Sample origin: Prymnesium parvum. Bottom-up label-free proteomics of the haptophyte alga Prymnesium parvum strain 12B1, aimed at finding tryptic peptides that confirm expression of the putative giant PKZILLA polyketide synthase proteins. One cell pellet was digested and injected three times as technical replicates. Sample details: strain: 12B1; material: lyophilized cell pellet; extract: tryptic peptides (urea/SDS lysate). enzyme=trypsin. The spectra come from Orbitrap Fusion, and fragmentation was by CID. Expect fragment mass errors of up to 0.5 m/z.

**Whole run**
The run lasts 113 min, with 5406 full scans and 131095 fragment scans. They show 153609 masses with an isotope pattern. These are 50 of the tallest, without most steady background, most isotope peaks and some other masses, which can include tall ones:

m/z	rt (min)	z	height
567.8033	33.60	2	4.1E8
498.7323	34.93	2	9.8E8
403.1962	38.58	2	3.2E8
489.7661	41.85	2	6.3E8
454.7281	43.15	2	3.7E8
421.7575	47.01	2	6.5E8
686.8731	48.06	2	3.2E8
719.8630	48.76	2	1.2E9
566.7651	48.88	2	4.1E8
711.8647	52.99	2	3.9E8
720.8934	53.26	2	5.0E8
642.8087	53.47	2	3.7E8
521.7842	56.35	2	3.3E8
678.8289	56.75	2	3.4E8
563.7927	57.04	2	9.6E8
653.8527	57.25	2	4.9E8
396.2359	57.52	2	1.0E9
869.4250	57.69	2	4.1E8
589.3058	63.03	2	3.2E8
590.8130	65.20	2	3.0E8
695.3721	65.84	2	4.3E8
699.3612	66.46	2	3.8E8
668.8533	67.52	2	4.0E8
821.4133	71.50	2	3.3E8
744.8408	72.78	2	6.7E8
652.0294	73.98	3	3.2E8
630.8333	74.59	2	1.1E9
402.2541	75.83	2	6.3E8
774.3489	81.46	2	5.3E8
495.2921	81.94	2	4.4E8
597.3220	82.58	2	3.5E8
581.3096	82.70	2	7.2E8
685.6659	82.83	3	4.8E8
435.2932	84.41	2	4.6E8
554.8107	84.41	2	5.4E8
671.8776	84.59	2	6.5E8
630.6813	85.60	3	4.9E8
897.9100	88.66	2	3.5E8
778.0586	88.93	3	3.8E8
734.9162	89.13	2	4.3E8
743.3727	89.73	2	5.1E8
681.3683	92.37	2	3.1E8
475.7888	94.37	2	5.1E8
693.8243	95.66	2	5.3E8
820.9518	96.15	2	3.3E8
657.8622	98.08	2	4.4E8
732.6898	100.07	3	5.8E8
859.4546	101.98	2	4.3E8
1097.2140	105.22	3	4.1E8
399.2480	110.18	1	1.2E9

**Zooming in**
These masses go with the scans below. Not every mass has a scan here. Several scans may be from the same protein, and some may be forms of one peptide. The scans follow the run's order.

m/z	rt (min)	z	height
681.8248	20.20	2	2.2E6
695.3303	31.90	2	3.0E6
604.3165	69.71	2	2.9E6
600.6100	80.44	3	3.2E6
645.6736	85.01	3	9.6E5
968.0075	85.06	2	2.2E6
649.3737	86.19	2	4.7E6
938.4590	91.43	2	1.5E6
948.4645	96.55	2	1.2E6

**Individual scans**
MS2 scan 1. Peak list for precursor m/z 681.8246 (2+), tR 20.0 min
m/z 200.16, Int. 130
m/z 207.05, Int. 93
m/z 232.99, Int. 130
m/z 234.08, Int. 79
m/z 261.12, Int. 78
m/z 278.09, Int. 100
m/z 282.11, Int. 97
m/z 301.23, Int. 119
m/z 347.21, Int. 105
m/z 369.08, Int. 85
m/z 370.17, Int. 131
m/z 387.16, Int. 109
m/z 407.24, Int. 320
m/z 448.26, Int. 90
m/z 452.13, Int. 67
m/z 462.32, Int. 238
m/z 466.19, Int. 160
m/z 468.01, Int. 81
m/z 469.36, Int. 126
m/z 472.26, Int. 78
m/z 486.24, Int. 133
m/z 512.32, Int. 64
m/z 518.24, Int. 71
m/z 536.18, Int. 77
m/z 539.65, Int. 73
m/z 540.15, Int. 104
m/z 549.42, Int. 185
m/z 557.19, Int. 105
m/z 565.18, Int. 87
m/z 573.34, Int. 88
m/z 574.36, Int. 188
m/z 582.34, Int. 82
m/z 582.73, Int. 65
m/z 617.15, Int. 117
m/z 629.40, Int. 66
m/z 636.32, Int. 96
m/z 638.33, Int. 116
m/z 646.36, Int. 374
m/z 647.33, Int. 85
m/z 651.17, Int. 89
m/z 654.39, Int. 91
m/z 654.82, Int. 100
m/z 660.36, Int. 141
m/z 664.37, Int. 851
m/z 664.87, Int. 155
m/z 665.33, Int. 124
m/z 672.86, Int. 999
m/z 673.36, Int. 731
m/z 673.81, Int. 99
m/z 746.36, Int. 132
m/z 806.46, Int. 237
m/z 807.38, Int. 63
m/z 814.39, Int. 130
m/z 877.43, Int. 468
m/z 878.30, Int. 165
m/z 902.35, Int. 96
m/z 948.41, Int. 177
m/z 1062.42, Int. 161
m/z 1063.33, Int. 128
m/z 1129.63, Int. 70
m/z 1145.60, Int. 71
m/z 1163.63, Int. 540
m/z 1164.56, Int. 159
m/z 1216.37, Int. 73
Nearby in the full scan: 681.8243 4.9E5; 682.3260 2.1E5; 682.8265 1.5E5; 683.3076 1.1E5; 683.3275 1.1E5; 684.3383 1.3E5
Assigned peaks: 672.86 [prec-H2O++]; 1163.63 [y11]; 877.43 [y8]; 646.36 [y12++]; 462.32 [y4]; 806.46 [y7]; 549.42 [y5]; 948.41 [y9]; 878.30 [y8 M+1]; 1062.42 [y10]; 1164.56 [y11 M+1]; 660.36 [y6-NH3]; 486.24 [b5]; 814.39 [b8]; 200.16 [b2]; 1063.33 [y10 M+1]; 301.23 [b3]; 387.16 [a4]; 557.19 [b6]; 347.21 [y3]; 582.34 [y11++]; 1145.60 [y11-H2O]; 1129.63 [b11]; 807.38 [y7 M+1]
Sequence: AQTNAAEQSDLSK (prob. 0.99)

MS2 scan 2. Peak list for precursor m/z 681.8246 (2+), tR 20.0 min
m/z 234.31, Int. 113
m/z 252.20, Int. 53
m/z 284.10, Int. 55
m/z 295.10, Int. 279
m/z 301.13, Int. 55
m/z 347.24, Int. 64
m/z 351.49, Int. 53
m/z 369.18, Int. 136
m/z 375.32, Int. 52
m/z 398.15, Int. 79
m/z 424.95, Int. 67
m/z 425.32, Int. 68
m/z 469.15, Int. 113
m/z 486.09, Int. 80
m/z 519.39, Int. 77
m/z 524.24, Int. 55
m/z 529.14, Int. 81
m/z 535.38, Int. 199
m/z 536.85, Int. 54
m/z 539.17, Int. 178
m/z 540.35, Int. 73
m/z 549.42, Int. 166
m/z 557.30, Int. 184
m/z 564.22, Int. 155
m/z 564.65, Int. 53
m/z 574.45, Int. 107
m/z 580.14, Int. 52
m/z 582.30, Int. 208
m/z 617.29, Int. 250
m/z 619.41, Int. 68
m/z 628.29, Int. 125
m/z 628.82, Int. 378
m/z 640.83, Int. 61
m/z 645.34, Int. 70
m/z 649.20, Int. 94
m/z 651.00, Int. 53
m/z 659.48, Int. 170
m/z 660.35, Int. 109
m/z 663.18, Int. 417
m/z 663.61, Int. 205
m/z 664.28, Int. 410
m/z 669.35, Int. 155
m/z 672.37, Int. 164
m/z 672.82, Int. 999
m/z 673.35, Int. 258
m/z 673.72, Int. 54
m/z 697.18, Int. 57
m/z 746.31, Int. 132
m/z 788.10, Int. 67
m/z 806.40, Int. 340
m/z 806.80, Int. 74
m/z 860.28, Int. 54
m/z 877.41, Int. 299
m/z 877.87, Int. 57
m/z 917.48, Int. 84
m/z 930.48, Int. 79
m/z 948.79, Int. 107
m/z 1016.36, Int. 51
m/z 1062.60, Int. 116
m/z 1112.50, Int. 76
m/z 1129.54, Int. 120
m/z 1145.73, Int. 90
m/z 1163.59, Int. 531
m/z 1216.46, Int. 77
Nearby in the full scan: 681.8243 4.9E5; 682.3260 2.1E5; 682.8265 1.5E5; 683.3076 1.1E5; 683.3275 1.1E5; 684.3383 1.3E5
Same precursor as scan 1 and at about the same time. Shared peaks include scan 1's b11, y3, y5, y7, y8, y10, y11 and y11++.
Assigned peaks: 672.82 [prec-H2O++]; 1163.59 [y11]; 806.40 [y7]; 877.41 [y8]; 582.30 [y11++]; 557.30 [b6]; 549.42 [y5]; 669.35 [b7-NH3]; 1129.54 [b11]; 1062.60 [y10]; 469.15 [b5-NH3]; 234.31 [y2]; 398.15 [b4-NH3]; 930.48 [y9-H2O]; 1216.46 [b12]; 1112.50 [b11-NH3]; 347.24 [y3]; 301.13 [b3]; 284.10 [b3-NH3]; 1016.36 [b10]
Sequence: AQTNAAEQSDLSK (prob. 0.99)

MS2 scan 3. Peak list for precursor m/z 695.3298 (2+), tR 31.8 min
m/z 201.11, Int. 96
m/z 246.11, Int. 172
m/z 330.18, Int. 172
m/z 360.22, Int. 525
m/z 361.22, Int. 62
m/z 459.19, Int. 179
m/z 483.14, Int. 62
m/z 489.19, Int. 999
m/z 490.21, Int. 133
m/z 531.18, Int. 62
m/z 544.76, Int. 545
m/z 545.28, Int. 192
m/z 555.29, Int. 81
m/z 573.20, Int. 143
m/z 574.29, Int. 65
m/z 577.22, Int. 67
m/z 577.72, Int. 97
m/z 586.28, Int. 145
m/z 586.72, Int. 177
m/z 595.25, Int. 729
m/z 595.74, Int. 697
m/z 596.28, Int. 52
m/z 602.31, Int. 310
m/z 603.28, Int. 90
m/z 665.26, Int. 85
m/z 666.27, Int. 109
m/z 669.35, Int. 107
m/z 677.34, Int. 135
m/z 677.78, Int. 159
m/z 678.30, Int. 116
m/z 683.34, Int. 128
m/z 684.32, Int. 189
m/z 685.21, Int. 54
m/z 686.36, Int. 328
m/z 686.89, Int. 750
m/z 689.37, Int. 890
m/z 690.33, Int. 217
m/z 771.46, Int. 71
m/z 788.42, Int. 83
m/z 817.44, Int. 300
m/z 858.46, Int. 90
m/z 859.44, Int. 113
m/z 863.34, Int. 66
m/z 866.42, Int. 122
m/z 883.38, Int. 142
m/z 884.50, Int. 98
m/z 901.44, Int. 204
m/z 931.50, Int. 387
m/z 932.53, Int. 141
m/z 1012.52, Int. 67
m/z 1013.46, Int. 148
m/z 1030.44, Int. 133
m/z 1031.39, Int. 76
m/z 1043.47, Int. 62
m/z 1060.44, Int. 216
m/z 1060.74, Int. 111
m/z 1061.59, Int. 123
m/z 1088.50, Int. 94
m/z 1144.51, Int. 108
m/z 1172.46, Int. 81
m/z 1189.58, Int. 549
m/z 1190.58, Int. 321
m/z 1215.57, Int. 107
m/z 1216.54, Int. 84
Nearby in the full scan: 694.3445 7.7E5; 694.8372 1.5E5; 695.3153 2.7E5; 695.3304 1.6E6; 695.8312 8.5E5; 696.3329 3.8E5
Assigned peaks: 489.19 [y4]; 689.37 [y6]; 595.25 [y10++]; 1189.58 [y10]; 360.22 [y3]; 931.50 [y8]; 686.36 [prec-H2O++]; 1190.58 [y10 M+1]; 602.31 [y5]; 817.44 [y7]; 690.33 [y6 M+1]; 1060.44 [y9]; 901.44 [b8]; 545.28 [a5]; 684.32 [b6-NH3]; 459.19 [b4]; 246.11 [y2]; 330.18 [b3]; 1013.46 [b9-NH3]; 573.20 [b5]; 883.38 [b8-H2O]; 932.53 [y8 M+1]; 1030.44 [b9]; 490.21 [y4 M+1]; 683.34 [b6-H2O]; 1144.51 [b10]; 1215.57 [b11]; 884.50 [b8-H2O M+1]; 201.11 [b2]; 603.28 [y5 M+1]; 1216.54 [b11 M+1]; 788.42 [b7]; 555.29 [b5-H2O]; 1031.39 [b9 M+1]; 771.46 [b7-NH3]; 1012.52 [b9-H2O]; 574.29 [b5 M+1]; 361.22 [y3 M+1]; 1043.47 [y9-NH3]; 685.21 [b6-NH3 M+1]
Sequence: TVEENQSLENAR (prob. 0.99)

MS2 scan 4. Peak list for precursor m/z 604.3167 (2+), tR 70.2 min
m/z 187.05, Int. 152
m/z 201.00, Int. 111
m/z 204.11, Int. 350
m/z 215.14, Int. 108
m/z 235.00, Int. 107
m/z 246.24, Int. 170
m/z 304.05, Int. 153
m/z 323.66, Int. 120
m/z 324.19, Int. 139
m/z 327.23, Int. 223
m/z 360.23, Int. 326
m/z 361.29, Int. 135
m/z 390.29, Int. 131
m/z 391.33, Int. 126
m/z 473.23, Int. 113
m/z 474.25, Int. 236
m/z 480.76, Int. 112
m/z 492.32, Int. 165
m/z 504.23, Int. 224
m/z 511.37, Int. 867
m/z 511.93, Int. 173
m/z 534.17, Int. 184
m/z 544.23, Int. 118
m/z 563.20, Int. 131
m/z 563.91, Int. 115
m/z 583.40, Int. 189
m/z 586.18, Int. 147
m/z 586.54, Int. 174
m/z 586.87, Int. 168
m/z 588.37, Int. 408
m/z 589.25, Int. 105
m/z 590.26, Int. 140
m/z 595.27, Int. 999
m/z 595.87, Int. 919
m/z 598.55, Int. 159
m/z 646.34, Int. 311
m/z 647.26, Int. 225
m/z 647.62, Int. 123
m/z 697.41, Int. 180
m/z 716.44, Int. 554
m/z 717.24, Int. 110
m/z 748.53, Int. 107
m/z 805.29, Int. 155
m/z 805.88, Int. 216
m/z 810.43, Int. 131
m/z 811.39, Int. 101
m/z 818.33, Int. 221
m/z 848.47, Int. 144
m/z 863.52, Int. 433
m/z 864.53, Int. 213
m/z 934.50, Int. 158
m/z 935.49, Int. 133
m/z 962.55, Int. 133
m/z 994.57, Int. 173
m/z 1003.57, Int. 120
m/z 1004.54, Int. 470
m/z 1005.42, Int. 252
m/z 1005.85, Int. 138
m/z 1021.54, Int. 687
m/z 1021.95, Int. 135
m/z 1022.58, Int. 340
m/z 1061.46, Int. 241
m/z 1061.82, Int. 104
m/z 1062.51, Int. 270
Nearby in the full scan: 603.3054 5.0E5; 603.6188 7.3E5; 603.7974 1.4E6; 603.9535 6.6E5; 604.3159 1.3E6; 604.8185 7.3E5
Assigned peaks: 595.27 [prec-H2O++]; 511.37 [y9++]; 1021.54 [y9]; 716.44 [y6]; 1004.54 [y9-NH3]; 863.52 [y7]; 588.37 [y5]; 360.23 [y3]; 1005.42 [y9-NH3 M+1]; 1061.46 [b10]; 474.25 [b5-H2O]; 327.23 [b4-H2O]; 864.53 [y7 M+1]; 246.24 [y2]; 492.32 [b5]; 934.50 [y8]; 187.05 [b2]; 848.47 [b8]; 962.55 [b9]; 1003.57 [y9-H2O]; 473.23 [y4]; 589.25 [y5 M+1]
Sequence: SVSAFQDLNVK (prob. 0.99)

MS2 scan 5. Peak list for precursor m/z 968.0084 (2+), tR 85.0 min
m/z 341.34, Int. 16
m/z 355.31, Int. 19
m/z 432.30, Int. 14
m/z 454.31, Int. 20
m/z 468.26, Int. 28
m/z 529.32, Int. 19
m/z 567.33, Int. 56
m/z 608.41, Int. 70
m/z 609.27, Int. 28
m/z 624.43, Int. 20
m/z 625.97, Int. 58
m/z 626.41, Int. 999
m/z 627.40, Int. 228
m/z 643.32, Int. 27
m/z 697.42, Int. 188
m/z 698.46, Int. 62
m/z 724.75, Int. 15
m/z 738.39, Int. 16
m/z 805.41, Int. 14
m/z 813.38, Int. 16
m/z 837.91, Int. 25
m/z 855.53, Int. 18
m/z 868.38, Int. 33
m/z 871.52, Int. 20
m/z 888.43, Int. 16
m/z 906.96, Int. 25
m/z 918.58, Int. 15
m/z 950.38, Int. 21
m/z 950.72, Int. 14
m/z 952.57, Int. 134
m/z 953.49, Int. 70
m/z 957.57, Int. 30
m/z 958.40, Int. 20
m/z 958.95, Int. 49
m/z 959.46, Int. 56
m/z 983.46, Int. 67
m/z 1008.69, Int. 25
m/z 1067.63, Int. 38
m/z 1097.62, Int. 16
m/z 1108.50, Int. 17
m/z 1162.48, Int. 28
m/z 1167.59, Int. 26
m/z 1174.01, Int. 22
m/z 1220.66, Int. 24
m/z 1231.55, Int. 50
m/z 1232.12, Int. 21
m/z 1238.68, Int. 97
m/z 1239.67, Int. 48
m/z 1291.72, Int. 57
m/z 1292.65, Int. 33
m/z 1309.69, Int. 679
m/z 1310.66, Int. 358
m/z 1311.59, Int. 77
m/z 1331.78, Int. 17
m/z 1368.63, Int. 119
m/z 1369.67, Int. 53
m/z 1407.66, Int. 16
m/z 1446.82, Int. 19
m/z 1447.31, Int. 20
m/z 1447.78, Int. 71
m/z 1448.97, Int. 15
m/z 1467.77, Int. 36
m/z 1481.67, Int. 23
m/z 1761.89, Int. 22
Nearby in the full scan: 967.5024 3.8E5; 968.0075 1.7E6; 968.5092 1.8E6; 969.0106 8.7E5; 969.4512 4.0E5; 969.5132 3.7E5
Assigned peaks: 626.41 [y6]; 1309.69 [b14]; 1310.66 [b14 M+1]; 627.40 [y6 M+1]; 697.42 [y7]; 952.57 [y10]; 1368.63 [y14]; 1238.68 [b13]; 953.49 [y10 M+1]; 608.41 [y6-H2O]; 983.46 [b10]; 698.46 [y7 M+1]; 1291.72 [b14-H2O]; 567.33 [b6]; 1369.67 [y14 M+1]; 958.95 [prec-H2O++]; 1239.67 [b13 M+1]; 1067.63 [y11]; 1467.77 [y15]; 1292.65 [b14-H2O M+1]; 868.38 [b9]; 468.26 [b5]; 1167.59 [b12]; 1220.66 [b13-H2O]; 624.43 [b7]; 529.32 [y5]; 855.53 [y9]; 432.30 [y4]
Sequence: AVLALVGDEDPSAAPPGTVR (prob. 0.99)

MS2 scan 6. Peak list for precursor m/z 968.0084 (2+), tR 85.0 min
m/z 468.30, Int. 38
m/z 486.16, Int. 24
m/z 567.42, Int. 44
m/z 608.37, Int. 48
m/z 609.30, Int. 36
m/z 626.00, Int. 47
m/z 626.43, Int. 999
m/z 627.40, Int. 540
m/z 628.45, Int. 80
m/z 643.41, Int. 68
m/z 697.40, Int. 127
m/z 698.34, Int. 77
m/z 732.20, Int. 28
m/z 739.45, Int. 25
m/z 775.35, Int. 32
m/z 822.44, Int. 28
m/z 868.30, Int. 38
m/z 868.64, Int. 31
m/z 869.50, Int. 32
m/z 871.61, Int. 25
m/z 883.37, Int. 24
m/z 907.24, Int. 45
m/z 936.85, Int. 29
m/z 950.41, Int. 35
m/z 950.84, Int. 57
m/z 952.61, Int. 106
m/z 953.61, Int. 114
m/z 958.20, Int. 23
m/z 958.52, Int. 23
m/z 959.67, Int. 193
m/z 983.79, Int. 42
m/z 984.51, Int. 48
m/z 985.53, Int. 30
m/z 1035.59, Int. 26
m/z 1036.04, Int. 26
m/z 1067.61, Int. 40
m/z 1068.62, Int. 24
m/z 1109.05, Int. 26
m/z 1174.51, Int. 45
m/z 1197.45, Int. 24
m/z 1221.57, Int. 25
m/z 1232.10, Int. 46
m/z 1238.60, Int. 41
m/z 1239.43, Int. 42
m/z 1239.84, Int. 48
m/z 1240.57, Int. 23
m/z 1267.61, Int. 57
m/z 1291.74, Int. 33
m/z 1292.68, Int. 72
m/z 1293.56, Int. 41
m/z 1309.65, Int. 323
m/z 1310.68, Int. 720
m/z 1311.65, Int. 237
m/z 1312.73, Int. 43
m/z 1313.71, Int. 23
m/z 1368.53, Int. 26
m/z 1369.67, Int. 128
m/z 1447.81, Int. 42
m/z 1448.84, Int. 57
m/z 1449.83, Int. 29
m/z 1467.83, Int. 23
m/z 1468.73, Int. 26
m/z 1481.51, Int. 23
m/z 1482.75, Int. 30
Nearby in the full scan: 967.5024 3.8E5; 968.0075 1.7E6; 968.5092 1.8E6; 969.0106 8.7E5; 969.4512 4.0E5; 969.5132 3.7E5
The same precursor as scan 5 and at about the same time. Recurring here: that scan's b9, b13, b14, y6, y7, y10, y11 and y15.
Assigned peaks: 626.43 [y6]; 627.40 [y6 M+1]; 1309.65 [b14]; 1311.65 [y13]; 697.40 [y7]; 952.61 [y10]; 608.37 [y6-H2O]; 567.42 [b6]; 1312.73 [y13 M+1]; 1238.60 [b13]; 1067.61 [y11]; 468.30 [b5]; 1291.74 [b14-H2O]; 868.64 [b9]; 1468.73 [y15 M+1]; 739.45 [b8]; 1068.62 [y11 M+1]; 1467.83 [y15]
Sequence: AVLALVGDEDPSAAPPGTVR (prob. 0.90)

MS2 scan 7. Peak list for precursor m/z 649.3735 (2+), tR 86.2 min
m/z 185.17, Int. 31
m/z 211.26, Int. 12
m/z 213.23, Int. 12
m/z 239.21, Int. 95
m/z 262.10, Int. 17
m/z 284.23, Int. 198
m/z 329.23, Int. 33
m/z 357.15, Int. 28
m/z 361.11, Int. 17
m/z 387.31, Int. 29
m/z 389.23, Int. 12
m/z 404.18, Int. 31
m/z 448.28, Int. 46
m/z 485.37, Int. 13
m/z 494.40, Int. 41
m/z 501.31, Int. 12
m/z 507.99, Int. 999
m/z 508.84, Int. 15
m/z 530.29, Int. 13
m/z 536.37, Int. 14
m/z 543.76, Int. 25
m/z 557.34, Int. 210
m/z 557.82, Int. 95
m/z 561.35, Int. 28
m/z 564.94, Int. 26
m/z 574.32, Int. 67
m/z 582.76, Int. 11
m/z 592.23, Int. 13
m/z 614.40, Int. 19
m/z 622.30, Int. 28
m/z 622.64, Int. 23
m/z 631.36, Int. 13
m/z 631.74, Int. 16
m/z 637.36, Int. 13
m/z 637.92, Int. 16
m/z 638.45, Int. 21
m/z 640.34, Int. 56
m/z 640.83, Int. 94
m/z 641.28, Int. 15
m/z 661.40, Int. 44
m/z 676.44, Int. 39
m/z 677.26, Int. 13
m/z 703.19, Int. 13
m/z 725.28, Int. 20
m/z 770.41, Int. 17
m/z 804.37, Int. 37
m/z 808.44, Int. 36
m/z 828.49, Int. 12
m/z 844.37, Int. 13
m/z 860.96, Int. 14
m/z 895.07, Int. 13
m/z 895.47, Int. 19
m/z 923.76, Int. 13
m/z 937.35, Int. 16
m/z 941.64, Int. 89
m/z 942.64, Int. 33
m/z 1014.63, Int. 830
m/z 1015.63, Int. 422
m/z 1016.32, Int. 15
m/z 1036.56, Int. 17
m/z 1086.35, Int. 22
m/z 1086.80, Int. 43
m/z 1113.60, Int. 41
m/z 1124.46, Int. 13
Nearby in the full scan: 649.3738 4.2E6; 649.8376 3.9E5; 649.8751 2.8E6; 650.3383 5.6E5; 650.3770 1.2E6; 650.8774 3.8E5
Assigned peaks: 507.99 [y9++]; 1014.63 [y9]; 1015.63 [y9 M+1]; 557.34 [y10++]; 284.23 [b3]; 640.34 [prec-H2O++]; 448.28 [y4]; 1113.60 [y10]; 494.40 [b5]; 676.44 [y6]; 804.37 [y7]; 185.17 [b2]; 561.35 [y5]; 622.30 [b6]; 677.26 [y6 M+1]
Sequence: LAVPLQDLSVSR (prob. 0.99)

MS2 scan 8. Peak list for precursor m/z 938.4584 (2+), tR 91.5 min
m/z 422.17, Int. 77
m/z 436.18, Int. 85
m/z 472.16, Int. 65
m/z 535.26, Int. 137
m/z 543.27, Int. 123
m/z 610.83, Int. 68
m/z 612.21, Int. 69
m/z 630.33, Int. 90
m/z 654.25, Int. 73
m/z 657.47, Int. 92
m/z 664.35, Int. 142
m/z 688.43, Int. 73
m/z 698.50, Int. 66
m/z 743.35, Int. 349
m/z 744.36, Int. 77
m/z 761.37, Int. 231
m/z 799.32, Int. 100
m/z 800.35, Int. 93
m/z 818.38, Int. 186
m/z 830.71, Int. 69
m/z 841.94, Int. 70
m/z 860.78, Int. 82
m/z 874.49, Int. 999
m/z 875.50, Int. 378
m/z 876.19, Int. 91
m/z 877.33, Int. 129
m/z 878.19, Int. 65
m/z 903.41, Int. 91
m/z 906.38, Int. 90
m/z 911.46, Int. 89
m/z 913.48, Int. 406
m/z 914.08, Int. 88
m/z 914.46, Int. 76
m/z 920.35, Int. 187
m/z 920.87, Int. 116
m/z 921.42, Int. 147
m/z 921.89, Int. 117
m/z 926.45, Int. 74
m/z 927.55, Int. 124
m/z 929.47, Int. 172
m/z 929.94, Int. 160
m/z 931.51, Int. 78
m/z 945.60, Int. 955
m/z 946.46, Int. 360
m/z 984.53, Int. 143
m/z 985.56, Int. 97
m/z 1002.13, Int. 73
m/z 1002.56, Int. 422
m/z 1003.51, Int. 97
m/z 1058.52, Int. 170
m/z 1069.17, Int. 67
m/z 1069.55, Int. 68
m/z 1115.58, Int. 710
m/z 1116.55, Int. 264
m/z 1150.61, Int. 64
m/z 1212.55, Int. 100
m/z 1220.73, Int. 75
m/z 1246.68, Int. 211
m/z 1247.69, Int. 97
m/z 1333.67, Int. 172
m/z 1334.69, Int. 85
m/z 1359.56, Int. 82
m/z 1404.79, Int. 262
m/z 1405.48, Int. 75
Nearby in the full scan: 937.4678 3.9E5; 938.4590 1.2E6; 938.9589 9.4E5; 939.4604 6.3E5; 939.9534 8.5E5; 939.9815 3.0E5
Assigned peaks: 874.49 [y7]; 945.60 [y8]; 1115.58 [y10]; 1002.56 [b11]; 913.48 [b10-H2O]; 875.50 [y7 M+1]; 946.46 [y8 M+1]; 743.35 [b8-H2O]; 1116.55 [y10 M+1]; 1404.79 [y13]; 761.37 [b8]; 1246.68 [y11]; 818.38 [b9]; 929.47 [prec-H2O++]; 1333.67 [y12]; 1058.52 [y9]; 984.53 [b11-H2O]; 664.35 [y5]; 535.26 [y4]; 927.55 [y8-H2O]; 543.27 [b6]; 1212.55 [b13]; 1247.69 [y11 M+1]; 1003.51 [b11 M+1]; 985.56 [b11-H2O M+1]; 630.33 [b7]; 1334.69 [y12 M+1]; 931.51 [b10]; 422.17 [y3]; 612.21 [b7-H2O]; 472.16 [b5]
Sequence: IADTAASMGIAPIELC(cam)DK (prob. 0.99)

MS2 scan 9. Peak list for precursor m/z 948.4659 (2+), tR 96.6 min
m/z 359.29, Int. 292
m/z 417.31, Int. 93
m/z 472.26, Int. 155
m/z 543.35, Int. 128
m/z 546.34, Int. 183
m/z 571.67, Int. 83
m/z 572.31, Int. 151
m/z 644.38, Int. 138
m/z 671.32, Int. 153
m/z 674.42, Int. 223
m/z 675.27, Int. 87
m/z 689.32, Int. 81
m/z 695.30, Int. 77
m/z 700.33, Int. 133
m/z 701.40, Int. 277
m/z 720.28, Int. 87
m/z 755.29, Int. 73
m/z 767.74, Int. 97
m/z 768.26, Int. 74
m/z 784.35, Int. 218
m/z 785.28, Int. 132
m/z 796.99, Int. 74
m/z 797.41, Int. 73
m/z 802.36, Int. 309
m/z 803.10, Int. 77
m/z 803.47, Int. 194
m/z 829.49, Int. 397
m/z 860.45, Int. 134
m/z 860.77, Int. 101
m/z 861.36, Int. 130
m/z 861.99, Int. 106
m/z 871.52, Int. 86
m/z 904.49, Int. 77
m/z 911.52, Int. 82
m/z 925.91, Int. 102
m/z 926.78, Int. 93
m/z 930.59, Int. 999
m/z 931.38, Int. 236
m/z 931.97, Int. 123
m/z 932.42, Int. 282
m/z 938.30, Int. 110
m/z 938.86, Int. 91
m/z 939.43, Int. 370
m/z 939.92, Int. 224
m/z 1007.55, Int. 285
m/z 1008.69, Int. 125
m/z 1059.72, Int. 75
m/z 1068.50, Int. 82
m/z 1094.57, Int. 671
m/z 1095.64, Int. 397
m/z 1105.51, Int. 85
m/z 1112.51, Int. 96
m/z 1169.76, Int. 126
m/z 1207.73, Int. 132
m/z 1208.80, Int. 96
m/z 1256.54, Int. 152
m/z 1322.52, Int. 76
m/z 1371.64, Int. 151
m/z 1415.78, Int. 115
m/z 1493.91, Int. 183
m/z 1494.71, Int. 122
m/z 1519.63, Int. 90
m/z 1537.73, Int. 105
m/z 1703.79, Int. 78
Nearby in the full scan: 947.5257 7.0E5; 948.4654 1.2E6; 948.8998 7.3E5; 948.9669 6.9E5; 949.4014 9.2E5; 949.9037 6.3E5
Assigned peaks: 1094.57 [y10]; 1095.64 [y10 M+1]; 939.43 [prec-H2O++]; 802.36 [b8]; 359.29 [y3]; 1007.55 [y9]; 784.35 [b8-H2O]; 472.26 [y4]; 671.32 [b7-H2O]; 644.38 [y6]; 860.45 [y8]; 1207.73 [y11]; 543.35 [y5]; 1008.69 [y9 M+1]; 1537.73 [b15]; 1208.80 [y11 M+1]; 1519.63 [b15-H2O]; 1105.51 [b11-H2O]; 689.32 [b7]; 1703.79 [b17-H2O]; 1322.52 [y12]; 796.99 [y15++]; 755.29 [y7-H2O]
Sequence: ESSVGNDISFSETAIALR (prob. 0.99)

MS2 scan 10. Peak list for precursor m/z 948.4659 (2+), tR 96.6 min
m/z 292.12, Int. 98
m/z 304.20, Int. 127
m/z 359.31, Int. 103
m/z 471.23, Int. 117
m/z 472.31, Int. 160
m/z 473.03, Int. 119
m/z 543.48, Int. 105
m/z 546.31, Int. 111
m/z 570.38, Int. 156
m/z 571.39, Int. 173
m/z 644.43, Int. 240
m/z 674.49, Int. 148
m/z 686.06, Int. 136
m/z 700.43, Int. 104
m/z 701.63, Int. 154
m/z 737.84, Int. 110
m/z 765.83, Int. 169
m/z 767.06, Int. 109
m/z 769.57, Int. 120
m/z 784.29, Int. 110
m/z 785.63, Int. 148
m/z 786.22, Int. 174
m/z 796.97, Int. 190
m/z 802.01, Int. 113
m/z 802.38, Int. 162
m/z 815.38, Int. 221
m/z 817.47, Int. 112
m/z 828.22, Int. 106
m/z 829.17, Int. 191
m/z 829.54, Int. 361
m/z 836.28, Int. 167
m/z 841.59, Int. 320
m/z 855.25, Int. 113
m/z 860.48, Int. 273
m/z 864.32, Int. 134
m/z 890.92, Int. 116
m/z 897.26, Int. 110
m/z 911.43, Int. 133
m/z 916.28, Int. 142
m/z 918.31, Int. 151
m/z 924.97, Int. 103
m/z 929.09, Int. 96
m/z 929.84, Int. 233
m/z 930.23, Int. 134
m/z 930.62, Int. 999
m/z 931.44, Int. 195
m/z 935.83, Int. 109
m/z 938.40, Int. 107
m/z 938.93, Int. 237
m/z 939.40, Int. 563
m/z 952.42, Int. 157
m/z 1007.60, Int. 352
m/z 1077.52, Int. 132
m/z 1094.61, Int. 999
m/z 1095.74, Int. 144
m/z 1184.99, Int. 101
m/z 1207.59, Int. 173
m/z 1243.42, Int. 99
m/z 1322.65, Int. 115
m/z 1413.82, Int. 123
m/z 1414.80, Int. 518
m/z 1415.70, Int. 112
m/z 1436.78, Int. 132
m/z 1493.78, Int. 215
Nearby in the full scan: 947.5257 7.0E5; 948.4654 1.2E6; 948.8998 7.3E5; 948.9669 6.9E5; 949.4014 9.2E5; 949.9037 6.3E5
Same precursor as scan 9 and at about the same time. Shared peaks include scan 9's y5, y6, y8, y9, y10, y11, y12 and y15++.
Assigned peaks: 1094.61 [y10]; 939.40 [prec-H2O++]; 1007.60 [y9]; 860.48 [y8]; 644.43 [y6]; 1493.78 [y14]; 796.97 [y15++]; 1207.59 [y11]; 802.38 [b8]; 472.31 [y4]; 1095.74 [y10 M+1]; 1436.78 [y13]; 304.20 [b3]; 1322.65 [y12]; 546.31 [a6]; 784.29 [b8-H2O]; 543.48 [y5]; 359.31 [y3]
Sequence: ESSVGNDISFSETAIALR (prob. 0.99)

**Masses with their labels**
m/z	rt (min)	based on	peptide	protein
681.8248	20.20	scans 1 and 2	AQTNAAEQSDLSK	Nucleoside diphosphate kinase, mitochondrial (A0AB34JCN9)
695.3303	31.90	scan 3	TVEENQSLENAR	Nucleoside diphosphate kinase, mitochondrial (A0AB34JCN9)
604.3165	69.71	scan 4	SVSAFQDLNVK	Nucleoside diphosphate kinase, mitochondrial (A0AB34JCN9)
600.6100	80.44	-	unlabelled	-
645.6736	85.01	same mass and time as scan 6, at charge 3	AVLALVGDEDPSAAPPGTVR	Nucleoside diphosphate kinase, mitochondrial (A0AB34JCN9)
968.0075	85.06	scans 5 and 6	AVLALVGDEDPSAAPPGTVR	Nucleoside diphosphate kinase, mitochondrial (A0AB34JCN9)
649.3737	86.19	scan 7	LAVPLQDLSVSR	Nucleoside diphosphate kinase, mitochondrial (A0AB34JCN9)
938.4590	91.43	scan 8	IADTAASMGIAPIELC(cam)DK	Nucleoside diphosphate kinase, mitochondrial (A0AB34JCN9)
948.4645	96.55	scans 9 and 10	ESSVGNDISFSETAIALR	Nucleoside diphosphate kinase, mitochondrial (A0AB34JCN9)

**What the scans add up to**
- Scans 1, 2, 3, 4, 5, 6, 7, 8, 9 and 10: 7 peptides of Nucleoside diphosphate kinase, mitochondrial (AB1Y20_022949, A0AB34JCN9). These scans cover residues 126-145, 259-287, 399-410, 448-459, 538-555 and 742-754 of its 914 residues.